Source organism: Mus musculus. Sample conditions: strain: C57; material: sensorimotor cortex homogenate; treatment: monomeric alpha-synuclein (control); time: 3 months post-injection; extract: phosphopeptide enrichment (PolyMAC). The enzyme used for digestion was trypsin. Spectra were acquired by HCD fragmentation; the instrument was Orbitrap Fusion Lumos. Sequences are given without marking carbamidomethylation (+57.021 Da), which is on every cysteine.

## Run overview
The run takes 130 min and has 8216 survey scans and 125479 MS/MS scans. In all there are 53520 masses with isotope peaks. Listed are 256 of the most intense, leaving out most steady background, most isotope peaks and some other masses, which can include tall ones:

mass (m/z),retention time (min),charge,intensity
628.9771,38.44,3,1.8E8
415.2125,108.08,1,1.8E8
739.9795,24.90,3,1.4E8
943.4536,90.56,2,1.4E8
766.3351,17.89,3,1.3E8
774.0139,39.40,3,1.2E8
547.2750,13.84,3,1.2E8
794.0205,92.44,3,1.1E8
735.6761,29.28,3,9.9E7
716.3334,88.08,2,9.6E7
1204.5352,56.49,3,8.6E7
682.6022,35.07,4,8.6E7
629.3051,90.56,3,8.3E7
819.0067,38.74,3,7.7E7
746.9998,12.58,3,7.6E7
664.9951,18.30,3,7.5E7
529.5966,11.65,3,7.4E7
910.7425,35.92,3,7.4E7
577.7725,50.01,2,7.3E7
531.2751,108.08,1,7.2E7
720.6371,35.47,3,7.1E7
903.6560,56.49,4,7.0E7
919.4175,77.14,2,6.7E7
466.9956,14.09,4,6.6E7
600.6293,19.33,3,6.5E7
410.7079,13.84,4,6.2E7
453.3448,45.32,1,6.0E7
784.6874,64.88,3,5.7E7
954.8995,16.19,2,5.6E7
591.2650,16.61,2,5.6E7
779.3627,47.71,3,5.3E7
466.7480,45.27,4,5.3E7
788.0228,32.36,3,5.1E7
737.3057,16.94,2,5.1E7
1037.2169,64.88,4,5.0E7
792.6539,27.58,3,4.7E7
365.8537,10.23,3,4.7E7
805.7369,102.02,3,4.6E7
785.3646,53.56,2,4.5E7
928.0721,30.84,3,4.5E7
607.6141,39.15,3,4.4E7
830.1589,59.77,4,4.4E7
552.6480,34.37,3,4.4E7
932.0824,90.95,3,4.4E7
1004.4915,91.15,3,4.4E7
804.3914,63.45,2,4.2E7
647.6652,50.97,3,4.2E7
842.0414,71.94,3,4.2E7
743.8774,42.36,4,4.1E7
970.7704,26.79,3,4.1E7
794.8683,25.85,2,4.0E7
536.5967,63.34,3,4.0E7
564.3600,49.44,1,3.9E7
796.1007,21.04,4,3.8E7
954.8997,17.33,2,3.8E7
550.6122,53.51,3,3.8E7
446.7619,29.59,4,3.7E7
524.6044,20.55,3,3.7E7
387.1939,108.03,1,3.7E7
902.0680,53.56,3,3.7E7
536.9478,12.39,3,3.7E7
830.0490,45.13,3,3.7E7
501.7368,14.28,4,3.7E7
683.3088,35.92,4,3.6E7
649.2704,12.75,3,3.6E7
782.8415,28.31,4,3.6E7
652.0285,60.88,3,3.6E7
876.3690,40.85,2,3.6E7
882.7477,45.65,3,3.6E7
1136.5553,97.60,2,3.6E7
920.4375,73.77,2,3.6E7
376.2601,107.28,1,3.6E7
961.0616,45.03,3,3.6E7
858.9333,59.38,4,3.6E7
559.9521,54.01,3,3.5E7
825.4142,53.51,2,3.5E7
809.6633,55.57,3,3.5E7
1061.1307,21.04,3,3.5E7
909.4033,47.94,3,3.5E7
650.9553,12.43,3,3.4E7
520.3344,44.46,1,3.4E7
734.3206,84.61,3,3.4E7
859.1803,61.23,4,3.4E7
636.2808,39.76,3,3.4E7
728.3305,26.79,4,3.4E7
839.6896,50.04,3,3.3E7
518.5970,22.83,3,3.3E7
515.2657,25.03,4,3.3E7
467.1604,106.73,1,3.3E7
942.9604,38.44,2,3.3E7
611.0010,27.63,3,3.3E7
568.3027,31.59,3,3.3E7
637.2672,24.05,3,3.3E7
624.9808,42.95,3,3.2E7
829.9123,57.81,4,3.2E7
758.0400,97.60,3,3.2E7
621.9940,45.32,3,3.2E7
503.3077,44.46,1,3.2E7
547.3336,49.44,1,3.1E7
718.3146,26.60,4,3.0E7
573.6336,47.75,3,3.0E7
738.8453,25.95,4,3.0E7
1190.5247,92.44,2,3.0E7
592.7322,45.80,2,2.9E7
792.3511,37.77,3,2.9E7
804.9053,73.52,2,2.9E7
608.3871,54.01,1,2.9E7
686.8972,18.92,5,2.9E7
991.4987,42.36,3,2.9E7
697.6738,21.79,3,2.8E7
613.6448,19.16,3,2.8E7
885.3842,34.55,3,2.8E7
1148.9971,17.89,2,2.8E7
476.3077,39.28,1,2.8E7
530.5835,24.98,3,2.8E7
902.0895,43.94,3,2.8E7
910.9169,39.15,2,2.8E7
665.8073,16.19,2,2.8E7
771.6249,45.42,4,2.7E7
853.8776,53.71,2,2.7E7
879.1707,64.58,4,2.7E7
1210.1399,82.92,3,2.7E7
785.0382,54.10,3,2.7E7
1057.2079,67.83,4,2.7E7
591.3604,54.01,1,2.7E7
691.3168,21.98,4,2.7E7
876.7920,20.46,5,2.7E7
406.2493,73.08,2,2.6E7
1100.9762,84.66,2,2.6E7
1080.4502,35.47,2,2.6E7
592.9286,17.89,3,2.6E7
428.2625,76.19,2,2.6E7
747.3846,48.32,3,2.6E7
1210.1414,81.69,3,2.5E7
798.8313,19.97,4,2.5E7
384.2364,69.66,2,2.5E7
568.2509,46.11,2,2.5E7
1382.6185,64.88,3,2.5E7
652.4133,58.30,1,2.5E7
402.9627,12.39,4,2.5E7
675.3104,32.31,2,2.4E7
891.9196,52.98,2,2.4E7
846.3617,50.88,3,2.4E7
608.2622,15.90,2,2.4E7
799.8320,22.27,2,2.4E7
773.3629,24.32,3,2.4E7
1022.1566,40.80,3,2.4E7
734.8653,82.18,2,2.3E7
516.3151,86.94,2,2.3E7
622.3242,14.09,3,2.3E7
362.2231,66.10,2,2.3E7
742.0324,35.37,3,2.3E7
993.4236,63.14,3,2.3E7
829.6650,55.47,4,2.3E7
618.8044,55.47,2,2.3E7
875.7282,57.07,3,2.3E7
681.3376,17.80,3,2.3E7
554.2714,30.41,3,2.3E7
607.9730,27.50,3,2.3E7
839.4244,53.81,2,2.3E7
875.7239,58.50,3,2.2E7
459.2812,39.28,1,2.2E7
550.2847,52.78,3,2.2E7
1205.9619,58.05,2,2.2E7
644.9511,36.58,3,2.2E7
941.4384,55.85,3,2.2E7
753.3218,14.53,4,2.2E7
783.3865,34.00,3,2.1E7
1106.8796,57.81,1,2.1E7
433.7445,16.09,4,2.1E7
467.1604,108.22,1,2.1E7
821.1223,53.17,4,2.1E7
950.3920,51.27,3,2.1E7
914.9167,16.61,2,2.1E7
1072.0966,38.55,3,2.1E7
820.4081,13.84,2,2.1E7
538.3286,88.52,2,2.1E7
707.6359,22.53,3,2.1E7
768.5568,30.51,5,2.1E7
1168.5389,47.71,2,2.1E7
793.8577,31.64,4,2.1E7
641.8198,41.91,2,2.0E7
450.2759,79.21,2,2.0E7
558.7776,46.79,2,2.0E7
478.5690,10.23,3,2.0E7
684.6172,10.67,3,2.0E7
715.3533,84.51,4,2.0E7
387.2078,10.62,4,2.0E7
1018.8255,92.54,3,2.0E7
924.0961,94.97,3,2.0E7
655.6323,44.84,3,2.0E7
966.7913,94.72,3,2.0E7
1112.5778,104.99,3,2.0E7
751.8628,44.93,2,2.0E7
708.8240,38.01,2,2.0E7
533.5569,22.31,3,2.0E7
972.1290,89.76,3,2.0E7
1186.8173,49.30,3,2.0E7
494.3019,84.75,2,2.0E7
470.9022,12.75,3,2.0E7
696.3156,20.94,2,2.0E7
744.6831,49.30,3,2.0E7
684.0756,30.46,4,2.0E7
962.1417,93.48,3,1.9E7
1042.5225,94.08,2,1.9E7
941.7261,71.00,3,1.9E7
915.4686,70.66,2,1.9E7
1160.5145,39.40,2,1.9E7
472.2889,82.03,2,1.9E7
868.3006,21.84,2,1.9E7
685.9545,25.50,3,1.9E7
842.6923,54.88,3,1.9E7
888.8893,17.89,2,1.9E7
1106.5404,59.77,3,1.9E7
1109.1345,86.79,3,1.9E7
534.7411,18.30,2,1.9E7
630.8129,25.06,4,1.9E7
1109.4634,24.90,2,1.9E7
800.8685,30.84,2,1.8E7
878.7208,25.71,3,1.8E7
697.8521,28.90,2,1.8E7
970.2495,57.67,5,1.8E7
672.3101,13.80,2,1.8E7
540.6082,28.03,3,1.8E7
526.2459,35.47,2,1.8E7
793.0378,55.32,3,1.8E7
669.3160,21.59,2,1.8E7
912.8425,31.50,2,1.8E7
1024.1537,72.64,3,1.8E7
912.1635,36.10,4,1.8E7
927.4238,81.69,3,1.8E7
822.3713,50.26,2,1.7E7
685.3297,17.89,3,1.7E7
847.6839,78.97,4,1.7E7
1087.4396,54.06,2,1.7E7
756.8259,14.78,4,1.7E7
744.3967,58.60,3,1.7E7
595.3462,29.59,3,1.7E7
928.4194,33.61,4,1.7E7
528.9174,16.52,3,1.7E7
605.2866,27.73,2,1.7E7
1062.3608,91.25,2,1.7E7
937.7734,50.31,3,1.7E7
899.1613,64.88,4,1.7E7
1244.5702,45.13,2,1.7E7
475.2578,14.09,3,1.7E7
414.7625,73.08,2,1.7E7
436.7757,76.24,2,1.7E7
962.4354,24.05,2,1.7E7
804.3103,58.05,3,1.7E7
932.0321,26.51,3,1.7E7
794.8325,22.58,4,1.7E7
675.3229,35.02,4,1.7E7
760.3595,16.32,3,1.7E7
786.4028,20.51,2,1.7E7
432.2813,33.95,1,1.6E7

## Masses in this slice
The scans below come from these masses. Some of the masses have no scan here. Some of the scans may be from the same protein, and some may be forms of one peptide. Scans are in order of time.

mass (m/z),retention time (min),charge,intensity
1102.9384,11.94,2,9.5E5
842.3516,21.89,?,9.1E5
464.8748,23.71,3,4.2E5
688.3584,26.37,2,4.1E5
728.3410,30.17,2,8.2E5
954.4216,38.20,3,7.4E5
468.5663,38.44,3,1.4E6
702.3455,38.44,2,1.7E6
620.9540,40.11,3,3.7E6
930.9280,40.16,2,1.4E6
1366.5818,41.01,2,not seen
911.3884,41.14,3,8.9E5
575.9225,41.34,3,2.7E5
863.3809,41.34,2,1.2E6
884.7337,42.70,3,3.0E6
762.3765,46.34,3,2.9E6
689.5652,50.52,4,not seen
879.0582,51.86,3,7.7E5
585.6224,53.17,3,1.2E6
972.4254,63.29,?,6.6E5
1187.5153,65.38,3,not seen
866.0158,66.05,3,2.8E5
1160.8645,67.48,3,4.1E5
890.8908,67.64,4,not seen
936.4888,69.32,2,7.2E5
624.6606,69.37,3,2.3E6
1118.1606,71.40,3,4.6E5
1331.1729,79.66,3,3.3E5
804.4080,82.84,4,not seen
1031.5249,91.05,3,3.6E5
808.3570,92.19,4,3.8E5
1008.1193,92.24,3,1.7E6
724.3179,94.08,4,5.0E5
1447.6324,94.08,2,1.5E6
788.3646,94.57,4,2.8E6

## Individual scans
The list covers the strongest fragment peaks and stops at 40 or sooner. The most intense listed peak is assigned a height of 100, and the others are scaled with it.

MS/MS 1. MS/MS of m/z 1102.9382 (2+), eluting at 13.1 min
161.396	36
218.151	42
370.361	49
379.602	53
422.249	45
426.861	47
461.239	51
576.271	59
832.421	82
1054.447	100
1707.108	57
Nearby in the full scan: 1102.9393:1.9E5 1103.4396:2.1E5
Peak assignments: 218.151 y2 +AK | 461.239 y5 +GAD | 576.271 y6 +D | 832.421 y9 +GKA
Match: KGTGDCS[Phospho]DEEVDGKADGADAK
How sure: 0.40
Competing matches: KGT[Phospho]GDCSDEEVDGKADGADAK, probability 0.20; another sequence or form, probability 0.40
These differ only in where the modification sits.
From: Myosin-9 (Myh9, Q8VDD5), if the peptide is right

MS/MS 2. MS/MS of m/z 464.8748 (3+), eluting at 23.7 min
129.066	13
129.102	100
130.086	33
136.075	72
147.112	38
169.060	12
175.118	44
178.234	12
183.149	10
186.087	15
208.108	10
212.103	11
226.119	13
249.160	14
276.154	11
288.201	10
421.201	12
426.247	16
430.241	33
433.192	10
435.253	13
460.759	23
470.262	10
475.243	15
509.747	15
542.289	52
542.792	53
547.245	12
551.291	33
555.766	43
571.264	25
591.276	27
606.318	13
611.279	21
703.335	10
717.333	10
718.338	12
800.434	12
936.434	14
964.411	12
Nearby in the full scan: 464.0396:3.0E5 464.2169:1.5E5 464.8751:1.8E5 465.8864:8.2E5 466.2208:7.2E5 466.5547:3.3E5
Peak assignments: nothing assigned
Match: no confident match

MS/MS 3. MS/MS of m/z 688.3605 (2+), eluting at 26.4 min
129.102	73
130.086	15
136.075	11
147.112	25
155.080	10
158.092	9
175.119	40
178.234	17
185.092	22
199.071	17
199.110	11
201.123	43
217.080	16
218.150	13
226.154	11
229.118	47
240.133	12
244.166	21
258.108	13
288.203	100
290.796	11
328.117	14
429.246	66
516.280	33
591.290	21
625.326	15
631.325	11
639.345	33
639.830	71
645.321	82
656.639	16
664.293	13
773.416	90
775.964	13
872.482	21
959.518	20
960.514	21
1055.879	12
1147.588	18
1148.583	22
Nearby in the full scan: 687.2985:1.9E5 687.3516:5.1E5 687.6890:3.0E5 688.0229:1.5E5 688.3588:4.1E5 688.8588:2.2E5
Peak assignments: 147.112 y1 +K | 218.150 y2 +A | 429.246 y5 +PGG | 516.280 y6 +S | 773.416 y9 +GSI | 872.482 y10 +V | 959.518 y11 +S | 1147.588 y13 +ST | 229.118 b2 +VE | 129.102 y1-H2O | 130.086 y1-NH3 | 201.123 a2 | 960.514 y11 isotope | 1148.583 y13 isotope
Match: VESTSVGSISPGGAK
How sure: 0.99
From: Band 4.1-like protein 3 (Epb41l3, Q9WV92)

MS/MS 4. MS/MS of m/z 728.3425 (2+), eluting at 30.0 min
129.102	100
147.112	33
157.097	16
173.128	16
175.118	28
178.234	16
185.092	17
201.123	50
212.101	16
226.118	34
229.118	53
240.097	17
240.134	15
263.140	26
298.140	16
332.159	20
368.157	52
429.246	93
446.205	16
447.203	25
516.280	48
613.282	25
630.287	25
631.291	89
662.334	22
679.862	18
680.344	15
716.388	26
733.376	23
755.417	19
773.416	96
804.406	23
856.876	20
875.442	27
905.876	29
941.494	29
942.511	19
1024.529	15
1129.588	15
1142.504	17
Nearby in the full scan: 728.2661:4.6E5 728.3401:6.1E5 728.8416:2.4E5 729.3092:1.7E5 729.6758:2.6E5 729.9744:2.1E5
Relative to scan 3, the neutral mass is about 79.96 Da heavier. Recurring here: that scan's b2, y1, y5, y6 and y9.
Peak assignments: 147.112 y1 +K | 429.246 y5 | 516.280 y6 +S | 716.388 y8 +SI | 773.416 y9 +G | 229.118 b2 +VE | 129.102 y1-H2O | 1129.588 y13-H3PO4 | 298.140 b3-H2O | 201.123 a2 | 212.101 int. PGG
Match: VESTS[Phospho]VGSISPGGAK
How sure: 0.85
Competing matches: VES[Phospho]TSVGSISPGGAK, probability 0.10; VEST[Phospho]SVGSISPGGAK, probability 0.05
These differ only in where the modification sits.
From: Band 4.1-like protein 3 (Epb41l3, Q9WV92)

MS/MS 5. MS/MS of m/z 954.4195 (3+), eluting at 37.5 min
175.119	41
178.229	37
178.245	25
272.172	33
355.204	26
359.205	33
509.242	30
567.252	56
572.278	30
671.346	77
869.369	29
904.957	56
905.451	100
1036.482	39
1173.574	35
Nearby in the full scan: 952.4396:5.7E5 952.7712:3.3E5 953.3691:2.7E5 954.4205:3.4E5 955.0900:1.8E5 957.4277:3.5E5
Peak assignments: 175.119 y1 +R | 272.172 y2 +P | 359.205 y3 +S | 671.346 y6 +PQS | 567.252 y10^2+ | 572.278 b5
Match: KQAEDTISNASSQLS[Phospho]SPPTS[Phospho]PQSSPR picked at isotope +1
How sure: 0.15
Competing matches: KQAEDTISNASSQLSS[Phospho]PPTS[Phospho]PQSSPR picked at isotope +1, probability 0.15; another sequence or form, probability 0.70
These differ only in where the modification sits.
From: Rap guanine nucleotide exchange factor 2 (Rapgef2, Q8CHG7), if the peptide is right

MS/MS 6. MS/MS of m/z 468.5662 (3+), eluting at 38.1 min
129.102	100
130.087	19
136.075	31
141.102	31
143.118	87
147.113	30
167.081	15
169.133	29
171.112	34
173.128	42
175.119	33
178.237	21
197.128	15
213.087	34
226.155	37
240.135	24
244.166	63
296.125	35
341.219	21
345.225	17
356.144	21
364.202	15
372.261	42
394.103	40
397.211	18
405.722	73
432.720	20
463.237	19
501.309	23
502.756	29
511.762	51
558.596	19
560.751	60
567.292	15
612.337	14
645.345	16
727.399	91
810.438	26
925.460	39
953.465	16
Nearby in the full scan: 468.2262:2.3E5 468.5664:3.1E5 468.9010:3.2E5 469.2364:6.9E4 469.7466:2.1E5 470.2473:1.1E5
Peak assignments: 147.113 y1 +K | 244.166 y2 +P | 372.261 y3 +K | 501.309 y4 +E | 727.399 y6 +PE | 364.202 y6^2+ | 560.751 y9^2+ +PDT[Phospho] | 171.112 b2 +GL | 129.102 y1-H2O | 130.087 y1-NH3 | 226.155 y2-H2O | 612.337 y5-H2O | 810.438 y7-H3PO4 | 405.722 y7-H3PO4^2+ | 925.460 y8-H3PO4 | 463.237 y8-H3PO4^2+ | 511.762 y9-H3PO4^2+ | 143.118 a2 | 213.087 int. PD | 356.144 int. PEE | 394.103 int. PDT[Phospho]
Match: GLIPDT[Phospho]PEEKPK
How sure: 0.99
From: Serine racemase (Srr, Q9QZX7)

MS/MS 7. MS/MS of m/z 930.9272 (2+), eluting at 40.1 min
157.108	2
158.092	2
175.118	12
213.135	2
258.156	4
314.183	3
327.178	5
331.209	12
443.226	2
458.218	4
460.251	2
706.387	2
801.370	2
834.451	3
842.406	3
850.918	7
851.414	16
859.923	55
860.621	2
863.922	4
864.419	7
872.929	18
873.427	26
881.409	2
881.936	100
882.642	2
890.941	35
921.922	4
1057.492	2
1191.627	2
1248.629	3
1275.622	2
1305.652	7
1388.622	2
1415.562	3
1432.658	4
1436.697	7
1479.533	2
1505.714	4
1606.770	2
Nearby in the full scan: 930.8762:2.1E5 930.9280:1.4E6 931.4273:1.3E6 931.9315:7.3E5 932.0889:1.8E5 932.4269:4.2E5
Peak assignments: 175.118 y1 +R | 331.209 y3 +GV | 460.251 y4 +E | 706.387 y6 +FV | 834.451 y7 +Q | 1248.629 y11 | 1305.652 y12 +G | 1436.697 y13 +M | 258.156 b2 +RT | 157.108 y1-H2O | 158.092 y1-NH3 | 314.183 y3-NH3 | 443.226 y4-NH3 | 1505.714 y14-H3PO4 | 1606.770 y15-H3PO4 | 327.178 b3-H3PO4 | 458.218 b4-H3PO4 | 801.370 b8-H3PO4 | 1057.492 b10-H3PO4 | 1432.658 b13-H3PO4 | 881.936 p-H3PO4^2+ | 921.922 p-H2O^2+
Match: RTS[Phospho]MGGTQQQFVEGVR
How sure: 0.98
From: Catenin beta-1 (Ctnnb1, Q02248)

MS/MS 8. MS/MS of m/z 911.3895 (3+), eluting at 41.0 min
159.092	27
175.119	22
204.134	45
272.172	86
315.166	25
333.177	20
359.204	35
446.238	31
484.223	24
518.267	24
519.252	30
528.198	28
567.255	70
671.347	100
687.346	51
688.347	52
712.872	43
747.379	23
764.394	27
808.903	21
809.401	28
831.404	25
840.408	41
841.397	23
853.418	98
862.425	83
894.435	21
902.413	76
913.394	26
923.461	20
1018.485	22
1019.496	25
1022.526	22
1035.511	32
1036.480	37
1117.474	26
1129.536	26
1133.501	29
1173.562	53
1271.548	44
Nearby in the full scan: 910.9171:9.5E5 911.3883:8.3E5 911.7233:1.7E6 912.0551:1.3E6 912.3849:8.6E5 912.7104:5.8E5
Peak assignments: 175.119 y1 +R | 272.172 y2 +P | 359.204 y3 +S | 446.238 y4 +S | 671.347 y6 +PQ | 1133.501 y10 | 567.255 y10^2+ | 518.267 y10-H3PO4^2+ | 528.198 b5-NH3 | 913.394 b9-NH3 | 315.166 int. ISN
Match: QAEDTISNASSQLSS[Phospho]PPTS[Phospho]PQSSPR
How sure: 0.40
Competing matches: QAEDTISNASSQLS[Phospho]SPPTS[Phospho]PQSSPR, probability 0.30; QAEDTISNASSQLSS[Phospho]PPT[Phospho]SPQSSPR, probability 0.05; another sequence or form, probability 0.25
These differ only in where the modification sits.
From: Rap guanine nucleotide exchange factor 2 (Rapgef2, Q8CHG7), if the peptide is right

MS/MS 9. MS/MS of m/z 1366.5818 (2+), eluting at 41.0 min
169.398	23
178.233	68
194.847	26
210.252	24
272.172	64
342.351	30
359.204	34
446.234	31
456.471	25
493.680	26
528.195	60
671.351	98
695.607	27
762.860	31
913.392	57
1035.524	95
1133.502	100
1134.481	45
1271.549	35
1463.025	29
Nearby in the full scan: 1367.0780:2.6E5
Peak assignments: 272.172 y2 +PR | 359.204 y3 +S | 446.234 y4 +S | 671.351 y6 +PQ | 1133.502 y10 | 1035.524 y10-H3PO4 | 528.195 b5-NH3 | 913.392 b9-NH3
Match: QAEDTISNASSQLSS[Phospho]PPTS[Phospho]PQSSPR
How sure: 0.40
Competing matches: QAEDTISNASSQLS[Phospho]SPPTS[Phospho]PQSSPR, probability 0.05; QAEDTISNASS[Phospho]QLSSPPTS[Phospho]PQSSPR, probability 0.05; another sequence or form, probability 0.50
These differ only in where the modification sits.
From: Rap guanine nucleotide exchange factor 2 (Rapgef2, Q8CHG7), if the peptide is right

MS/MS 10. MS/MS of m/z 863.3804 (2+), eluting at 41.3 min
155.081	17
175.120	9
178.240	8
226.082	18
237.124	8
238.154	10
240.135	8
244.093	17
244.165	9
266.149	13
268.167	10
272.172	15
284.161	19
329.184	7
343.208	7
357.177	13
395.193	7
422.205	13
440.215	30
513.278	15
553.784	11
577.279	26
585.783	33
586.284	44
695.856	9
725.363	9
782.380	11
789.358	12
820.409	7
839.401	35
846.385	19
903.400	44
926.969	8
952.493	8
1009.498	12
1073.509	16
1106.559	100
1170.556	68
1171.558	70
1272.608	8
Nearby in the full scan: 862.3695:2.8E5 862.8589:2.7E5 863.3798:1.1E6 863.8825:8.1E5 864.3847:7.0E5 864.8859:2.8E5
Peak assignments: 175.120 y1 +R | 272.172 y2 +P | 343.208 y3 +A | 577.279 y5 +SM[Oxidation] | 789.358 y7 +PD | 846.385 y8 +G | 903.400 y9 +G | 1073.509 y11 +GL | 1170.556 y12 +P | 585.783 y12^2+ | 513.278 y5-CH4SO | 725.363 y7-CH4SO | 782.380 y8-CH4SO | 839.401 y9-CH4SO | 952.493 y10-CH4SO | 1106.559 y12-CH4SO | 553.784 y12-CH4SO^2+ | 244.093 b3-H2O | 357.177 b4-H2O | 268.167 int. PGL | 586.284 y12^2+ isotope | 1171.558 y12 isotope
Match: SSSLT[Phospho]PGLGGPDSM[Oxidation]APR
How sure: 0.35
Competing matches: SSS[Phospho]LTPGLGGPDSM[Oxidation]APR, probability 0.30; S[Phospho]SSLTPGLGGPDSM[Oxidation]APR, probability 0.20; SS[Phospho]SLTPGLGGPDSM[Oxidation]APR, probability 0.15
These differ only in where the modification sits.
From: Protein shisa-7 (Shisa7, Q8C3Q5)

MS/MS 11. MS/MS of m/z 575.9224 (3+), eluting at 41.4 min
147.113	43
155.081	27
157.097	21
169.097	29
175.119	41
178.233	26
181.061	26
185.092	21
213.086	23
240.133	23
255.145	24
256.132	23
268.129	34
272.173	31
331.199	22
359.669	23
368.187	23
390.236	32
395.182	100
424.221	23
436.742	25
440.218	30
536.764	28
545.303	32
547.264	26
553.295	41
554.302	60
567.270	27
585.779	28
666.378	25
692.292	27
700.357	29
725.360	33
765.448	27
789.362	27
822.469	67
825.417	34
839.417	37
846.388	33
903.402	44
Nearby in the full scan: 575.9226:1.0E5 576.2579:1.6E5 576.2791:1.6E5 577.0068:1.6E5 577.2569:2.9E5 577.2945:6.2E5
Peak assignments: 175.119 y1 +R | 272.173 y2 +P | 692.292 y6 | 789.362 y7 +P | 395.182 y7^2+ | 846.388 y8 +G | 903.402 y9 +G | 585.779 y12^2+ +PGL | 255.145 y2-NH3 | 725.360 y7-CH4SO | 839.417 b10-H3PO4
Match: SSSLT[Phospho]PGLGGPDSM[Oxidation]APR
How sure: 0.40
Competing matches: S[Phospho]SSLTPGLGGPDSM[Oxidation]APR, probability 0.20; SS[Phospho]SLTPGLGGPDSM[Oxidation]APR, probability 0.15; SSS[Phospho]LTPGLGGPDSM[Oxidation]APR, probability 0.10
These differ only in where the modification sits.
From: Protein shisa-7 (Shisa7, Q8C3Q5)

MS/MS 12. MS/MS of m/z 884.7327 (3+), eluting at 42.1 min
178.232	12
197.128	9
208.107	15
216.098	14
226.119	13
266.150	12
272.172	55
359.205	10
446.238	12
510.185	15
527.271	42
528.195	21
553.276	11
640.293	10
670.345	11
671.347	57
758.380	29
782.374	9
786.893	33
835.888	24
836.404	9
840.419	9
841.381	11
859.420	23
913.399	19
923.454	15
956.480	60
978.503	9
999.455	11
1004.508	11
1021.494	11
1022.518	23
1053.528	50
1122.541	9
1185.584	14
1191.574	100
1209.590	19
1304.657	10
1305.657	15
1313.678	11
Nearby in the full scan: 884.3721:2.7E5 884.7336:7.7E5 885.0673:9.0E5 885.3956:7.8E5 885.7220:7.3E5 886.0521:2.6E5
Peak assignments: 272.172 y2 +PR | 359.205 y3 +S | 446.238 y4 +S | 671.347 y6 +PQ | 758.380 y7 +S | 859.420 y8 +T | 956.480 y9 +P | 1053.528 y10 +P | 527.271 y10^2+ | 1209.590 y12-H3PO4 | 528.195 b5-NH3 | 640.293 b6-H2O | 913.399 b9-NH3 | 216.098 int. SQ | 226.119 int. PQ
Match: QAEDTISNASSQLSS[Phospho]PPTSPQSSPR
How sure: 0.75
Competing matches: QAEDTISNASSQLS[Phospho]SPPTSPQSSPR, probability 0.15; another sequence or form, probability 0.10
These differ only in where the modification sits.
From: Rap guanine nucleotide exchange factor 2 (Rapgef2, Q8CHG7)

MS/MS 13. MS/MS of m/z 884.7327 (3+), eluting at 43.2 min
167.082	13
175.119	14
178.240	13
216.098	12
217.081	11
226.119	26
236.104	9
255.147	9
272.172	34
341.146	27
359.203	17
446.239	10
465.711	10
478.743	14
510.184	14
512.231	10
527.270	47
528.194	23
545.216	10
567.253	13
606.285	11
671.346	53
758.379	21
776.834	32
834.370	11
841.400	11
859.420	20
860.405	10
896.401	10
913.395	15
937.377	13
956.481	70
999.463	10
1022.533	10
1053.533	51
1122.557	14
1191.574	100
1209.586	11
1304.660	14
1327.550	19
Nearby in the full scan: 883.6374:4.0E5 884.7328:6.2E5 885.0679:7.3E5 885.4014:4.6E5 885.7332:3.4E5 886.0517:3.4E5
Peak assignments: 175.119 y1 +R | 272.172 y2 +P | 359.203 y3 +S | 446.239 y4 +S | 671.346 y6 +PQ | 758.379 y7 +S | 859.420 y8 +T | 956.481 y9 +P | 478.743 y9^2+ | 1053.533 y10 +P | 527.270 y10^2+ | 545.216 b5 | 255.147 y2-NH3 | 1122.557 y11-H3PO4 | 1209.586 y12-H3PO4 | 528.194 b5-NH3 | 913.395 b9-NH3 | 216.098 int. SQ | 217.081 int. DT | 226.119 int. PQ
Match: QAEDTISNASSQLSS[Phospho]PPTSPQSSPR
How sure: 0.85
Competing matches: QAEDTISNASSQLS[Phospho]SPPTSPQSSPR, probability 0.10
These differ only in where the modification sits.
From: Rap guanine nucleotide exchange factor 2 (Rapgef2, Q8CHG7)

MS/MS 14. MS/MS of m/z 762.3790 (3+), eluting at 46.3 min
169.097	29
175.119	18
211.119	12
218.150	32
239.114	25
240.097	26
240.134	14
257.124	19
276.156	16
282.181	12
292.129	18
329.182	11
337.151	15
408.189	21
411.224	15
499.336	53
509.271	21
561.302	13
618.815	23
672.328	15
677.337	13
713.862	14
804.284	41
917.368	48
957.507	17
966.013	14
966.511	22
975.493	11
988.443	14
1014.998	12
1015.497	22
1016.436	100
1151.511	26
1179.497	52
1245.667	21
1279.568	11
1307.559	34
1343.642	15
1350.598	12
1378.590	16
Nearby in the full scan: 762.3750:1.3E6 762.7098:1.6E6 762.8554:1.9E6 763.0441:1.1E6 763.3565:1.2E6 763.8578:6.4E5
Peak assignments: 175.119 y1 +R | 499.336 y4 +PVK | 1343.642 y12 | 672.328 y12^2+ | 1014.998 y18^2+ | 257.124 b2 +QQ | 1245.667 y12-H3PO4 | 966.013 y18-H3PO4^2+ | 239.114 b2-H2O | 240.097 b2-NH3 | 337.151 b3-NH3 | 408.189 b4-NH3 | 282.181 int. PAL | 411.224 int. PALE | 966.511 y18-H3PO4^2+ isotope | 1015.497 y18^2+ isotope
Match: QQPALEQFPEAAAHST[Phospho]PVKR
How sure: 0.60
Competing matches: QQPALEQFPEAAAHS[Phospho]TPVKR, probability 0.30
These differ only in where the modification sits.
From: Band 4.1-like protein 3 (Epb41l3, Q9WV92)

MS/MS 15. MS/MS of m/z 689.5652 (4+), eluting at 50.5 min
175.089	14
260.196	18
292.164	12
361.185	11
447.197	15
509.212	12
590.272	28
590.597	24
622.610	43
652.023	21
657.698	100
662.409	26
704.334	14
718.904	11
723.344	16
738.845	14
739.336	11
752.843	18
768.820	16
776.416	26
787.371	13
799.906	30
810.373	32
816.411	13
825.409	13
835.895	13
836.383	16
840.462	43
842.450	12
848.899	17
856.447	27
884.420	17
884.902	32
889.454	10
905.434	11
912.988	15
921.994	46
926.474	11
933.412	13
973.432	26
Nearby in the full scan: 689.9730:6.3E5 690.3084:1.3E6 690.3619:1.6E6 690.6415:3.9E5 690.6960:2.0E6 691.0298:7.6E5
Peak assignments: 509.212 y4 | 723.344 y6 +TL | 810.373 y7 +S | 973.432 y8 +Y | 704.334 y12^2+ | 933.412 y16^2+ | 622.610 y16^3+ | 738.845 y13-H3PO4^2+ | 787.371 y14-H3PO4^2+ | 835.895 y15-H3PO4^2+ | 884.420 y16-H3PO4^2+ | 292.164 int. PPP
Match: TLDWRAM[Oxidation]PPPS[Phospho]PSLHYSTLSCSR
How sure: 0.85
Competing matches: another sequence or form, probability 0.15
From: Protein shisa-7 (Shisa7, Q8C3Q5)

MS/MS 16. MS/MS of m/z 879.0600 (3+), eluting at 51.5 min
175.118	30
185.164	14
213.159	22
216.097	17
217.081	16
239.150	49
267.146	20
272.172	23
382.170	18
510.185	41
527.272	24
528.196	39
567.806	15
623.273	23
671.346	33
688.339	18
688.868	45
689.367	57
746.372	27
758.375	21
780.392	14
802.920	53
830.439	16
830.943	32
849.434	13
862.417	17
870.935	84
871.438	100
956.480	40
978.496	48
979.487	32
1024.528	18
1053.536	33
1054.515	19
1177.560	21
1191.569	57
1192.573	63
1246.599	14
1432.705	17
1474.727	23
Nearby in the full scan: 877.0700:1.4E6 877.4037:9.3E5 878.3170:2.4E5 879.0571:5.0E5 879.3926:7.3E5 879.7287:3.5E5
Compared with scan 13, the neutral mass is about 17.02 Da lighter. Shared peaks include scan 13's y1, y2, y6, y7, y9, y10 and y10^2+. Moved by the same mass: scan 13's b5 to 528.196.
Peak assignments: 175.118 y1 +R | 272.172 y2 +P | 671.346 y6 | 758.375 y7 +S | 956.480 y9 +PT | 1053.536 y10 +P | 527.272 y10^2+ | 528.196 b5 | 510.185 b5-H2O | 623.273 b6-H2O
Match: [Gln->pyro-Glu]-QAEDTISNASSQLSS[Phospho]PPTSPQSSPR
How sure: 0.55
Competing matches: [Gln->pyro-Glu]-QAEDTISNASSQLS[Phospho]SPPTSPQSSPR, probability 0.25; [Gln->pyro-Glu]-QAEDTISNASS[Phospho]QLSSPPTSPQSSPR, probability 0.05; [Gln->pyro-Glu]-QAEDTISNAS[Phospho]SQLSSPPTSPQSSPR, probability 0.05; another sequence or form, probability 0.10
These differ only in where the modification sits.
From: Rap guanine nucleotide exchange factor 2 (Rapgef2, Q8CHG7)

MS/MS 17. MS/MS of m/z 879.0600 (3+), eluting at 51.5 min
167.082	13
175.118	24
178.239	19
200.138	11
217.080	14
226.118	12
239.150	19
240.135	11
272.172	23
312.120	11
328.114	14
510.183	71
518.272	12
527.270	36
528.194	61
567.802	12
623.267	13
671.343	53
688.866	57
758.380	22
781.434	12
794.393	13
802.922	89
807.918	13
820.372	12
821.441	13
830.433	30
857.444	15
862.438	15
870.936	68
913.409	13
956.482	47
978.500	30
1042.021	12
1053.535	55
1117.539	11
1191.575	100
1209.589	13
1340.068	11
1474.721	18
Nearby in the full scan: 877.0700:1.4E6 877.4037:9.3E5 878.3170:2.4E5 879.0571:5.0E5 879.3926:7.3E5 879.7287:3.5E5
Compared with scan 13, this peptide measures about 17.02 Da lighter. Shared peaks include that scan's y1, y2, y6, y7, y9, y10 and y10^2+. Moved by the same mass: that scan's b5 to 528.194.
Peak assignments: 175.118 y1 +R | 272.172 y2 +P | 671.343 y6 | 758.380 y7 +S | 956.482 y9 +PT | 1053.535 y10 +P | 527.270 y10^2+ | 312.120 b3 +[Gln->pyro-Glu]-QAE | 528.194 b5 +DT | 1209.589 y12-H3PO4 | 510.183 b5-H2O | 623.267 b6-H2O | 217.080 int. DT | 226.118 int. PQ
Match: [Gln->pyro-Glu]-QAEDTISNASSQLSS[Phospho]PPTSPQSSPR
How sure: 0.65
Competing matches: [Gln->pyro-Glu]-QAEDTISNASSQLS[Phospho]SPPTSPQSSPR, probability 0.20; another sequence or form, probability 0.15
These differ only in where the modification sits.
From: Rap guanine nucleotide exchange factor 2 (Rapgef2, Q8CHG7), if the peptide is right

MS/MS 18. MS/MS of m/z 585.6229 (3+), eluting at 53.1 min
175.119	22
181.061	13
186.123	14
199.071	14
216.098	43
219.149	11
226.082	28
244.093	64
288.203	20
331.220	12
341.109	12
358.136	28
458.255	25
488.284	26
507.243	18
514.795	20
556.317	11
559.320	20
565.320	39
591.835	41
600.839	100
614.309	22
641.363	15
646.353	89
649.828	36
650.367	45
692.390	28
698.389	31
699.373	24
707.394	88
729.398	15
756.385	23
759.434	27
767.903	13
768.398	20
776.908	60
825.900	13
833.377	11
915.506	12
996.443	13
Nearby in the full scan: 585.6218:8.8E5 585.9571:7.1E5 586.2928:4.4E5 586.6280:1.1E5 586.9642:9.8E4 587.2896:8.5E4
Peak assignments: 175.119 y1 +R | 331.220 y2 +R | 507.243 y8^2+ | 614.309 y10^2+ +TL | 649.828 y11^2+ +A | 756.385 y13^2+ +NV | 244.093 b2 +NE | 358.136 b3 +N | 556.317 y4-NH3 | 729.398 y6-H3PO4 | 915.506 y8-H3PO4 | 996.443 y8-NH3 | 458.255 y8-H3PO4^2+ | 514.795 y9-H3PO4^2+ | 565.320 y10-H3PO4^2+ | 600.839 y11-H3PO4^2+ | 650.367 y12-H3PO4^2+ | 707.394 y13-H3PO4^2+ | 226.082 b2-H2O | 341.109 b3-NH3 | 216.098 a2
Match: NENVATLSVSS[Phospho]LERR
How sure: 0.40
Competing matches: NENVATLSVS[Phospho]SLERR, probability 0.30; NENVATLS[Phospho]VSSLERR, probability 0.25
These differ only in where the modification sits.
From: Adhesion G protein-coupled receptor B1 (Adgrb1, Q3UHD1)
Another precursor seems to contribute: VFDKDGNGYISAAELR [z=3] - 288.203 y2 | 488.284 y4 | 559.320 y5 | 646.353 y6 | 759.434 y7 | 833.377 b8

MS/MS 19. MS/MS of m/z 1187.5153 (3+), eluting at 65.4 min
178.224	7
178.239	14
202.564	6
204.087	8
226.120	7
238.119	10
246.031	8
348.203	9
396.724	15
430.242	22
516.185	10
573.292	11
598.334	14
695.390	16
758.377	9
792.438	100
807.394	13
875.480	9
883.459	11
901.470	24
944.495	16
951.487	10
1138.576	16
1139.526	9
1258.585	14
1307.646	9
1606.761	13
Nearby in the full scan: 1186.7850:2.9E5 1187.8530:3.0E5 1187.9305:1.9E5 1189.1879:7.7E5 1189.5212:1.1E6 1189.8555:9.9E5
Peak assignments: 430.242 y4 | 598.334 y6 +PA | 695.390 y7 +P | 792.438 y8 +P | 396.724 y8^2+ | 1258.585 y12 | 901.470 b9 | 875.480 y9-H3PO4 | 883.459 b9-H2O
Match: KGTTPSDLTPDDS[Phospho]PLQS[Phospho]FPASPTST[Phospho]PPPAPASR
How sure: 0.30
Competing matches: KGTTPSDLTPDDS[Phospho]PLQSFPAS[Phospho]PT[Phospho]STPPPAPASR, probability 0.10; another sequence or form, probability 0.60
These differ only in where the modification sits.
From: Junctophilin-3 (Jph3, Q9ET77), if the peptide is right

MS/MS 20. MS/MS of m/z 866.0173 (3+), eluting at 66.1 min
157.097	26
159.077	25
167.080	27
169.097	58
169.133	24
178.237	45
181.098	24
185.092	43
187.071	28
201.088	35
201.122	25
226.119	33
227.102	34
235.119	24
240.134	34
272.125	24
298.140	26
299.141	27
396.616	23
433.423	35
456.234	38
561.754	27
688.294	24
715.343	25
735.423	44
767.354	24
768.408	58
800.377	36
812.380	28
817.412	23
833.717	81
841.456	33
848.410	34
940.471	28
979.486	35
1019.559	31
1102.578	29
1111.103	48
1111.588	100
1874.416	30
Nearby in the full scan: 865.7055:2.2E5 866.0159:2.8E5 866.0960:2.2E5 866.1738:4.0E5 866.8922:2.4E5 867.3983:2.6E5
Peak assignments: nothing assigned
Match: no confident match

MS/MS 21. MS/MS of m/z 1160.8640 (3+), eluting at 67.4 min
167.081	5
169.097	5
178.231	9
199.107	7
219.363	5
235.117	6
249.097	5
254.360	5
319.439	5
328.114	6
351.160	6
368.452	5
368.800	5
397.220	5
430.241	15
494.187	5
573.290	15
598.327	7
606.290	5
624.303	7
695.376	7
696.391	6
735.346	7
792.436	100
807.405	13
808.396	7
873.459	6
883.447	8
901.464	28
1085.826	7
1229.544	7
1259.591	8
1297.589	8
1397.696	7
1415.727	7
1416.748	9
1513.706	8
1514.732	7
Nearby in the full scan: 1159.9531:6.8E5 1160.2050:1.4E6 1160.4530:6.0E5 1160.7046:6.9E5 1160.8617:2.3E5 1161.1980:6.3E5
Peak assignments: 430.241 y4 | 598.327 y6 +PA | 695.376 y7 +P | 792.436 y8 +P | 1513.706 y15 | 901.464 b9 | 1415.727 y15-H3PO4 | 169.097 b2-NH3 | 883.447 b9-H2O | 1297.589 b13-H3PO4 | 199.107 int. TP | 328.114 int. PDD
Match: KGTTPSDLTPDDS[Phospho]PLQSFPASPTST[Phospho]PPPAPASR
How sure: 0.20
Competing matches: KGTTPSDLTPDDS[Phospho]PLQSFPAS[Phospho]PTSTPPPAPASR, probability 0.15; KGTTPSDLTPDDS[Phospho]PLQSFPASPTS[Phospho]TPPPAPASR, probability 0.10; KGTTPSDLTPDDS[Phospho]PLQSFPASPT[Phospho]STPPPAPASR, probability 0.05; another sequence or form, probability 0.50
These differ only in where the modification sits.
From: Junctophilin-3 (Jph3, Q9ET77), if the peptide is right

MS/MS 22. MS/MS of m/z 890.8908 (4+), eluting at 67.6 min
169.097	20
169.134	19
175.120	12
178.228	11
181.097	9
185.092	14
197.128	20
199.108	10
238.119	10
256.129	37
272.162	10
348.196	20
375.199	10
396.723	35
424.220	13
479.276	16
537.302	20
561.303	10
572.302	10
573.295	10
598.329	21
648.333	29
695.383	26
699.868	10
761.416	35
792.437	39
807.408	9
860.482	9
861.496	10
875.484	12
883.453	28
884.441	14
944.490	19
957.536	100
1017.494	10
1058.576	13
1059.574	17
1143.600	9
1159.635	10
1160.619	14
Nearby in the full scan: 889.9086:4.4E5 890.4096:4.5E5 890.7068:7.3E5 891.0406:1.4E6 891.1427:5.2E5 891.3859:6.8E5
Peak assignments: 175.120 y1 +R | 598.329 y6 | 695.383 y7 +P | 348.196 y7^2+ | 792.437 y8 +P | 396.723 y8^2+ | 572.302 b6 | 875.484 y9-H3PO4 | 1160.619 y12-H3PO4 | 169.097 b2-NH3 | 883.453 b9-H3PO4 | 238.119 int. PAS-H2O | 256.129 int. PAS | 424.220 int. PAPAS
Match: KGTTPSDLT[Phospho]PDDS[Phospho]PLQSFPASPTST[Phospho]PPPAPASR
How sure: 0.35
Competing matches: KGTTPSDLTPDDS[Phospho]PLQS[Phospho]FPASPTST[Phospho]PPPAPASR, probability 0.15; KGTTPSDLT[Phospho]PDDSPLQS[Phospho]FPASPTST[Phospho]PPPAPASR, probability 0.10; KGTTPSDLT[Phospho]PDDS[Phospho]PLQSFPASPT[Phospho]STPPPAPASR, probability 0.05; another sequence or form, probability 0.35
These differ only in where the modification sits.
From: Junctophilin-3 (Jph3, Q9ET77), if the peptide is right

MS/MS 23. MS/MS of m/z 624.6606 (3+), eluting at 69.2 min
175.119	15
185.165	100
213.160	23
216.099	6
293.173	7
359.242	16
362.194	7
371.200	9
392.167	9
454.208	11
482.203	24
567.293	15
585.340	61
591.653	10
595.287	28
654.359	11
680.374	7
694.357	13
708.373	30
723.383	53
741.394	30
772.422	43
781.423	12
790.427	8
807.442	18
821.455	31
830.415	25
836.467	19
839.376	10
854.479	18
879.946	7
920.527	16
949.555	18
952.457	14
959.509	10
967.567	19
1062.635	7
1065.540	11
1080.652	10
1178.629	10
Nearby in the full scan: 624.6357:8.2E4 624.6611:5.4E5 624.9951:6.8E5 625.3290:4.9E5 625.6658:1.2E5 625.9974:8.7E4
Peak assignments: 175.119 y1 +R | 359.242 y3 +AL | 585.340 y5 +PE | 293.173 y5^2+ | 839.376 y7 +SS[Phospho] | 952.457 y8 +L | 1065.540 y9 +L | 1178.629 y10 +L | 830.415 y14^2+ | 879.946 y15^2+ +V | 213.160 b2 +LV | 694.357 b6 | 807.442 b7 +L | 920.527 b8 +L | 654.359 y6-H3PO4 | 741.394 y7-H3PO4 | 371.200 y7-H3PO4^2+ | 854.479 y8-H3PO4 | 967.567 y9-H3PO4 | 1080.652 y10-H3PO4 | 781.423 y14-H3PO4^2+ | 185.165 a2 | 216.099 int. SQ | 482.203 int. SQEH
Match: LVSQEHLLLSS[Phospho]PEALR
How sure: 0.90
Competing matches: LVSQEHLLLS[Phospho]SPEALR, probability 0.05
These differ only in where the modification sits.
From: Protein shisa-7 (Shisa7, Q8C3Q5)

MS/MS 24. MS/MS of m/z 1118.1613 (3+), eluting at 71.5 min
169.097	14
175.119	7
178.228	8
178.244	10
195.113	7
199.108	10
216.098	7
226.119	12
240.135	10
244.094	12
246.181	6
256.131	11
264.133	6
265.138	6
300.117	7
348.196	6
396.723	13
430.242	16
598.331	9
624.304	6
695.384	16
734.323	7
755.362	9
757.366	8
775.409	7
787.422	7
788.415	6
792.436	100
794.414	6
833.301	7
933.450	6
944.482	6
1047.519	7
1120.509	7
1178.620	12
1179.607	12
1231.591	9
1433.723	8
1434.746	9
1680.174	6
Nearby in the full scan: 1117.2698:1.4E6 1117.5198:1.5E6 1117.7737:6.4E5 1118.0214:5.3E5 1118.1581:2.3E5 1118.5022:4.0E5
Peak assignments: 175.119 y1 +R | 430.242 y4 +PAS | 598.331 y6 +PA | 695.384 y7 +P | 348.196 y7^2+ | 792.436 y8 +P | 396.723 y8^2+ | 1178.620 y12 | 775.409 y8-NH3 | 755.362 b8-H3PO4 | 169.097 int. PA | 195.113 int. PP | 199.108 int. TP | 216.098 int. QS | 240.135 int. APA | 256.131 int. PAS | 300.117 int. PSD
Match: GTT[Phospho]PSDLTPDDSPLQSFPAS[Phospho]PTSTPPPAPASR
How sure: 0.15
Competing matches: GTTPSDLT[Phospho]PDDSPLQSFPAS[Phospho]PTSTPPPAPASR, probability 0.15; GTTPSDLTPDDS[Phospho]PLQSFPAS[Phospho]PTSTPPPAPASR, probability 0.10; GTTPS[Phospho]DLTPDDSPLQSFPAS[Phospho]PTSTPPPAPASR, probability 0.10; another sequence or form, probability 0.50
These differ only in where the modification sits.
From: Junctophilin-3 (Jph3, Q9ET77), if the peptide is right

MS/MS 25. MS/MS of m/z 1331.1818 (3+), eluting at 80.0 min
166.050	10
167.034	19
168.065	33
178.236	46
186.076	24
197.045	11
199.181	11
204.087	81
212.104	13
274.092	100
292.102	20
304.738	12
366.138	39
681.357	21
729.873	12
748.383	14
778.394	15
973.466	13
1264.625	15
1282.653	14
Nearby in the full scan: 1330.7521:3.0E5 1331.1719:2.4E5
Peak assignments: nothing assigned
Match: no confident match

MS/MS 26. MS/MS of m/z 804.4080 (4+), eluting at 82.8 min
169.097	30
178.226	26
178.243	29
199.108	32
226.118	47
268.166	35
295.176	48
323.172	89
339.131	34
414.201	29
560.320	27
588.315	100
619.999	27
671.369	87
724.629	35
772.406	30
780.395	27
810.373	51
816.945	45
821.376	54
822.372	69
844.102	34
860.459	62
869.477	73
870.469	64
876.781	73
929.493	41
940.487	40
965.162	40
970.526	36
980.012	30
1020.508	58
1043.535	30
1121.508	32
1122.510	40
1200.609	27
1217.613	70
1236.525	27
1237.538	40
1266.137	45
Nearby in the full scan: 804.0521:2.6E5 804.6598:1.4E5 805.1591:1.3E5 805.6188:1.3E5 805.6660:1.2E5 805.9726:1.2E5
Peak assignments: 671.369 y6 | 772.406 y7 +T | 869.477 y8 +P | 970.526 y9 +T | 810.373 b8 | 1020.508 b10 +PL | 1200.609 b12-H3PO4
Match: GDLSQHATPLPT[Phospho]PAVLPGDSPITPTPEQIGK
How sure: 0.35
Competing matches: GDLSQHATPLPTPAVLPGDS[Phospho]PITPTPEQIGK, probability 0.20; another sequence or form, probability 0.45
These differ only in where the modification sits.
From: Target of Myb1 membrane trafficking protein (Tom1, O88746), if the peptide is right

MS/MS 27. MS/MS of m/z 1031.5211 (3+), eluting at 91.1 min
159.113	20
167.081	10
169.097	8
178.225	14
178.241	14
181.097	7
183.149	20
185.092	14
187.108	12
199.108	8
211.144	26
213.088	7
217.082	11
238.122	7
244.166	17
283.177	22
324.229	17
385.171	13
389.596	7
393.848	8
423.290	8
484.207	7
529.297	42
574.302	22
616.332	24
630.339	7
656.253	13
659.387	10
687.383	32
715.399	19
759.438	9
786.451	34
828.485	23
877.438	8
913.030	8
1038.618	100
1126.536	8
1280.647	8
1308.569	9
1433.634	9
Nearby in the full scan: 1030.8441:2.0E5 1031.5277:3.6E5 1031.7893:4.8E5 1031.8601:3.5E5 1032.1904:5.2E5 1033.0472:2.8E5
Peak assignments: 244.166 y2 +PK | 529.297 y5 +PST | 616.332 y6 +S | 715.399 y7 +V | 828.485 y8 +I | 1038.618 y10 +PI | 187.108 b2 +SV | 1280.647 y24-NH3^2+ | 169.097 b2-H2O | 385.171 b4-H2O | 159.113 a2 | 167.081 int. SP-H2O | 181.097 int. TP-H2O | 183.149 int. LP-CO | 185.092 int. SP | 199.108 int. TP | 211.144 int. LP | 217.082 int. SE | 283.177 int. PGK | 324.229 int. PII
Match: SVSEINSDDELPGKGY[Phospho]ALVPIIVSPSTPK
How sure: 0.30
Competing matches: SVS[Phospho]EINSDDELPGKGYALVPIIVSPSTPK, probability 0.25; SVSEINS[Phospho]DDELPGKGYALVPIIVSPSTPK, probability 0.20; S[Phospho]VSEINSDDELPGKGYALVPIIVSPSTPK, probability 0.10
These differ only in where the modification sits.
From: TATA element modulatory factor (Tmf1, B9EKI3)

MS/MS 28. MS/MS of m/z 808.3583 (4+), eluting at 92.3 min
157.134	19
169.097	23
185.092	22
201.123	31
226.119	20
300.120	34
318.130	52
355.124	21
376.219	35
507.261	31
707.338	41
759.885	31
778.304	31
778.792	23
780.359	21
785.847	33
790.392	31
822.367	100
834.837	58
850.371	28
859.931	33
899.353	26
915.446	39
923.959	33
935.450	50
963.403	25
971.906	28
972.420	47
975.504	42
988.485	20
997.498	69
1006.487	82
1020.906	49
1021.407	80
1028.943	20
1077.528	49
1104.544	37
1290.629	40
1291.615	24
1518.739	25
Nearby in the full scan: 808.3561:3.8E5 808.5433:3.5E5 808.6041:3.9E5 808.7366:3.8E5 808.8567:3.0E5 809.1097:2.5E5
Peak assignments: 376.219 y3 +TQK | 507.261 y4 +M | 707.338 y6 +AE | 822.367 y7 +D | 935.450 y8 +L | 1006.487 y9 +A | 1077.528 y10 +A | 778.304 b14^2+ | 834.837 b15^2+ +I | 899.353 b16^2+ +E | 963.403 b17^2+ +Q | 1020.906 b18^2+ +D | 988.485 y9-H2O | 785.847 b15-H3PO4^2+ | 850.371 b16-H3PO4^2+ | 971.906 b18-H3PO4^2+ | 1021.407 b18^2+ isotope
Match: KKSEPS[Phospho]S[Phospho]PDHGSSAIEQDLAALDAEMTQK
How sure: 0.25
Competing matches: KKS[Phospho]EPSS[Phospho]PDHGSSAIEQDLAALDAEMTQK, probability 0.15; KKSEPSS[Phospho]PDHGS[Phospho]SAIEQDLAALDAEMTQK, probability 0.15; KKSEPSS[Phospho]PDHGSS[Phospho]AIEQDLAALDAEMTQK, probability 0.10; another sequence or form, probability 0.35
These differ only in where the modification sits.
From: 1-phosphatidylinositol 4,5-bisphosphate phosphodiesterase beta-1 (Plcb1, Q9Z1B3), if the peptide is right
Another precursor seems to contribute: TTDIFQTVDLWEGKDMAAVQR [z=3] - 318.130 b3 | 790.392 y7 | 975.504 y9 | 1104.544 y10 | 1290.629 y11 | 1518.739 y13

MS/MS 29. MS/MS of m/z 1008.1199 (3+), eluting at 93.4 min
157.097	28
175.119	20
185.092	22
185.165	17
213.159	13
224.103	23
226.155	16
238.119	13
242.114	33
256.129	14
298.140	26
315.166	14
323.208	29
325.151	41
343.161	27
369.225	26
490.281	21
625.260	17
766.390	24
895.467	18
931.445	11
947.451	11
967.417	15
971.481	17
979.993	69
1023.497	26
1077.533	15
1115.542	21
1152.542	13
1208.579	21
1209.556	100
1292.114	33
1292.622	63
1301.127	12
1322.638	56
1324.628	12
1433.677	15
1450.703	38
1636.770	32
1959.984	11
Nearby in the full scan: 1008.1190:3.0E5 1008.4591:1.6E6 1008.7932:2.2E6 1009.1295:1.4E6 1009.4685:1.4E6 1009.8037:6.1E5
Peak assignments: 1077.533 y10 | 1433.677 y13 +QDL | 256.129 b5-H2O^2+ | 1209.556 b24-H3PO4^2+
Match: KSEPSS[Phospho]PDHGSSAIEQDLAALDAEMTQK
How sure: 0.25
Competing matches: KS[Phospho]EPSSPDHGSSAIEQDLAALDAEMTQK, probability 0.10; KSEPS[Phospho]SPDHGSSAIEQDLAALDAEMTQK, probability 0.10; KSEPSSPDHGSS[Phospho]AIEQDLAALDAEMTQK, probability 0.05; another sequence or form, probability 0.50
These differ only in where the modification sits.
From: 1-phosphatidylinositol 4,5-bisphosphate phosphodiesterase beta-1 (Plcb1, Q9Z1B3), if the peptide is right

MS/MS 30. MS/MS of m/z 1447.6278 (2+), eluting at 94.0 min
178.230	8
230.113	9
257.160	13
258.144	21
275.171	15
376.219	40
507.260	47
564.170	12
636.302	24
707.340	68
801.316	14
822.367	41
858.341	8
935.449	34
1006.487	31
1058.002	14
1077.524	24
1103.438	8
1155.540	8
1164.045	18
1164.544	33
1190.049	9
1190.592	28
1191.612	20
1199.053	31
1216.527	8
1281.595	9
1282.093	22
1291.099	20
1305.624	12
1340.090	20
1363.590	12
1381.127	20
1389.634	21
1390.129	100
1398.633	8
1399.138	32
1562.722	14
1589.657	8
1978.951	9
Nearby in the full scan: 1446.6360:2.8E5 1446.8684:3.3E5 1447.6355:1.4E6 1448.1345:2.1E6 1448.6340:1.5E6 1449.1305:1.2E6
Peak assignments: 275.171 y2 +QK | 376.219 y3 +T | 507.260 y4 +M | 636.302 y5 +E | 707.340 y6 +A | 822.367 y7 +D | 935.449 y8 +L | 1006.487 y9 +A | 1077.524 y10 +A | 1305.624 y12 +DL | 1058.002 y20^2+ | 1164.045 y22^2+ +PD | 257.160 y2-H2O | 258.144 y2-NH3 | 1155.540 y22-NH3^2+ | 1398.633 p-H3PO4^2+ | 230.113 int. TQ | 564.170 int. PSS[Phospho]PD | 1164.544 y22^2+ isotope
Match: SEPSS[Phospho]PDHGSSAIEQDLAALDAEMTQK
How sure: 0.55
Competing matches: SEPS[Phospho]SPDHGSSAIEQDLAALDAEMTQK, probability 0.30; S[Phospho]EPSSPDHGSSAIEQDLAALDAEMTQK, probability 0.10
These differ only in where the modification sits.
From: 1-phosphatidylinositol 4,5-bisphosphate phosphodiesterase beta-1 (Plcb1, Q9Z1B3)

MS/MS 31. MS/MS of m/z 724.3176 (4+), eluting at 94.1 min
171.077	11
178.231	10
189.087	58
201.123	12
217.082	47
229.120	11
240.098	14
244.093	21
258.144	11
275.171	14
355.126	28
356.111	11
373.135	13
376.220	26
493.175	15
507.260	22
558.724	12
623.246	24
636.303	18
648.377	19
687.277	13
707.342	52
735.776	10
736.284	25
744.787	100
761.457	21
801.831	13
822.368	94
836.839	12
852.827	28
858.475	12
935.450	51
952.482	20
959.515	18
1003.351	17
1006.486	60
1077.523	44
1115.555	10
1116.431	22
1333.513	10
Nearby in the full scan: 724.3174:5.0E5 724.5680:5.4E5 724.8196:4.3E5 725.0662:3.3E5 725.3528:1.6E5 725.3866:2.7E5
Peak assignments: 275.171 y2 +QK | 376.220 y3 +T | 507.260 y4 +M | 636.303 y5 +E | 707.342 y6 +A | 822.368 y7 +D | 935.450 y8 +L | 1006.486 y9 +A | 1077.523 y10 +A | 217.082 b2 +SE | 852.827 b16^2+ | 258.144 y2-NH3 | 189.087 a2 | 201.123 int. DL-CO | 229.120 int. DL | 244.093 int. QD | 355.126 int. EQD-H2O | 373.135 int. EQD
Match: SEPSS[Phospho]PDHGSSAIEQDLAALDAEMTQK
How sure: 0.50
Competing matches: SEPSSPDHGSS[Phospho]AIEQDLAALDAEMTQK, probability 0.15; SEPSSPDHGS[Phospho]SAIEQDLAALDAEMTQK, probability 0.10; SEPS[Phospho]SPDHGSSAIEQDLAALDAEMTQK, probability 0.10
These differ only in where the modification sits.
From: 1-phosphatidylinositol 4,5-bisphosphate phosphodiesterase beta-1 (Plcb1, Q9Z1B3)

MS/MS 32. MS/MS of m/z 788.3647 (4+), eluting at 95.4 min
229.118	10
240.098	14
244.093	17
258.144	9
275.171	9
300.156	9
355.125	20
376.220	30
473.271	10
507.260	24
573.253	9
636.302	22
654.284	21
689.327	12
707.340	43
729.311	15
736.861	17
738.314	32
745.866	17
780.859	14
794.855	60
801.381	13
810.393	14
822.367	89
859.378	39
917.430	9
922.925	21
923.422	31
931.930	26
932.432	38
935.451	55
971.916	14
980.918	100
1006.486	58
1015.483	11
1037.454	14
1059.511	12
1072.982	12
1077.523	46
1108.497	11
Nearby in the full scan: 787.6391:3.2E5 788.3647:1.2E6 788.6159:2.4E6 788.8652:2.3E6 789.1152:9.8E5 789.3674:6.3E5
Peak assignments: 275.171 y2 +QK | 376.220 y3 +T | 507.260 y4 +M | 636.302 y5 +E | 707.340 y6 +A | 822.367 y7 +D | 935.451 y8 +L | 1006.486 y9 +A | 1077.523 y10 +A | 473.271 b4 | 738.314 b14^2+ | 794.855 b15^2+ +I | 859.378 b16^2+ +E | 573.253 b16^3+ | 980.918 b18^2+ +QD | 654.284 b18^3+ | 1037.454 b19^2+ +L | 1072.982 b20^2+ +A | 1108.497 b21^2+ +A | 258.144 y2-NH3 | 689.327 y6-H2O | 1059.511 y10-H2O | 729.311 b14-H2O^2+ | 745.866 b15-H3PO4^2+ | 810.393 b16-H3PO4^2+ | 931.930 b18-H3PO4^2+ | 971.916 b18-H2O^2+ | 229.118 int. DL | 244.093 int. QD | 300.156 int. DLA | 932.432 b18-H3PO4^2+ isotope
Match: KKSEPSS[Phospho]PDHGSSAIEQDLAALDAEMTQK
How sure: 0.60
Competing matches: KKSEPS[Phospho]SPDHGSSAIEQDLAALDAEMTQK, probability 0.20; KKSEPSSPDHGS[Phospho]SAIEQDLAALDAEMTQK, probability 0.10
These differ only in where the modification sits.
From: 1-phosphatidylinositol 4,5-bisphosphate phosphodiesterase beta-1 (Plcb1, Q9Z1B3)

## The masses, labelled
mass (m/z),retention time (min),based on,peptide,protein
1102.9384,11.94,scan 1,KGTGDCS[Phospho]DEEVDGKADGADAK (only a guess),"Myh9, if the peptide is right"
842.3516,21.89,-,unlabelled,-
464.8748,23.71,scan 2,unlabelled,-
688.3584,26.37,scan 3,VESTSVGSISPGGAK,Epb41l3
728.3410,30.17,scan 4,VESTS[Phospho]VGSISPGGAK (site uncertain),Epb41l3
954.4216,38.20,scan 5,KQAEDTISNASSQLS[Phospho]SPPTS[Phospho]PQSSPR picked at isotope +1 (only a guess),"Rapgef2, if the peptide is right"
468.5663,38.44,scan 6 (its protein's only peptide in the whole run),GLIPDT[Phospho]PEEKPK,Srr (rests on one peptide)
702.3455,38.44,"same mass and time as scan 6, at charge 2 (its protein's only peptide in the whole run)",GLIPDT[Phospho]PEEKPK,Srr (rests on one peptide)
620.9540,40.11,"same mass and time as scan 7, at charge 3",RTS[Phospho]MGGTQQQFVEGVR,Ctnnb1
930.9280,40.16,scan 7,RTS[Phospho]MGGTQQQFVEGVR,Ctnnb1
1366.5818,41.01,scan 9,QAEDTISNASSQLSS[Phospho]PPTS[Phospho]PQSSPR (only a guess),"Rapgef2, if the peptide is right"
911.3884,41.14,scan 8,QAEDTISNASSQLSS[Phospho]PPTS[Phospho]PQSSPR (only a guess),"Rapgef2, if the peptide is right"
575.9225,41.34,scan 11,SSSLT[Phospho]PGLGGPDSM[Oxidation]APR (site uncertain),Shisa7
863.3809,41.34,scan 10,SSSLT[Phospho]PGLGGPDSM[Oxidation]APR (site uncertain),Shisa7
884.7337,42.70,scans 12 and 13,QAEDTISNASSQLSS[Phospho]PPTSPQSSPR (site uncertain),Rapgef2
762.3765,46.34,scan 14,QQPALEQFPEAAAHST[Phospho]PVKR (site uncertain),Epb41l3
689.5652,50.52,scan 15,TLDWRAM[Oxidation]PPPS[Phospho]PSLHYSTLSCSR,Shisa7
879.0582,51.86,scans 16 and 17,[Gln->pyro-Glu]-QAEDTISNASSQLSS[Phospho]PPTSPQSSPR (uncertain),"Rapgef2, if the peptide is right"
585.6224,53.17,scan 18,NENVATLSVSS[Phospho]LERR (site uncertain),Adgrb1
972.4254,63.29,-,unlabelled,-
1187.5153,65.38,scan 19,KGTTPSDLTPDDS[Phospho]PLQS[Phospho]FPASPTST[Phospho]PPPAPASR (only a guess),"Jph3, if the peptide is right"
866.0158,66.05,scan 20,unlabelled,-
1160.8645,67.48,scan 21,KGTTPSDLTPDDS[Phospho]PLQSFPASPTST[Phospho]PPPAPASR (only a guess),"Jph3, if the peptide is right"
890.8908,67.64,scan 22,KGTTPSDLT[Phospho]PDDS[Phospho]PLQSFPASPTST[Phospho]PPPAPASR (only a guess),"Jph3, if the peptide is right"
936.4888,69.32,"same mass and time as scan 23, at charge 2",LVSQEHLLLSS[Phospho]PEALR (site uncertain),Shisa7
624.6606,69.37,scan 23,LVSQEHLLLSS[Phospho]PEALR (site uncertain),Shisa7
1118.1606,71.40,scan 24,GTT[Phospho]PSDLTPDDSPLQSFPAS[Phospho]PTSTPPPAPASR (only a guess),"Jph3, if the peptide is right"
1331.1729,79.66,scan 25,unlabelled,-
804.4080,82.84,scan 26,GDLSQHATPLPT[Phospho]PAVLPGDSPITPTPEQIGK (only a guess),"Tom1, if the peptide is right"
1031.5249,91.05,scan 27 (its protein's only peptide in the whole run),SVSEINSDDELPGKGY[Phospho]ALVPIIVSPSTPK (site uncertain),Tmf1 (rests on one peptide)
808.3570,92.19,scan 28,KKSEPS[Phospho]S[Phospho]PDHGSSAIEQDLAALDAEMTQK (only a guess),"Plcb1, if the peptide is right"
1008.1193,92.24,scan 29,KSEPSS[Phospho]PDHGSSAIEQDLAALDAEMTQK (only a guess),"Plcb1, if the peptide is right"
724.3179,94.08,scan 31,SEPSS[Phospho]PDHGSSAIEQDLAALDAEMTQK (site uncertain),Plcb1
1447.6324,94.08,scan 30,SEPSS[Phospho]PDHGSSAIEQDLAALDAEMTQK (site uncertain),Plcb1
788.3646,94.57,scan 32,KKSEPSS[Phospho]PDHGSSAIEQDLAALDAEMTQK (site uncertain),Plcb1

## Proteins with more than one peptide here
- Scans 3, 4 and 14: 2 peptides of Band 4.1-like protein 3 (Epb41l3, Q9WV92). These scans cover residues 49-68 and 795-809 of its 929 residues.
- Scans 10, 11, 15 and 23: 3 peptides of Protein shisa-7 (Shisa7, Q8C3Q5). These scans cover residues 248-264, 294-316 and 428-443 of its 558 residues.
- Scans 30, 31 and 32: 2 peptides of 1-phosphatidylinositol 4,5-bisphosphate phosphodiesterase beta-1 (Plcb1, Q9Z1B3). These scans cover residues 976-1004 of its 1216 residues. Scans 28 and 29 may belong here too.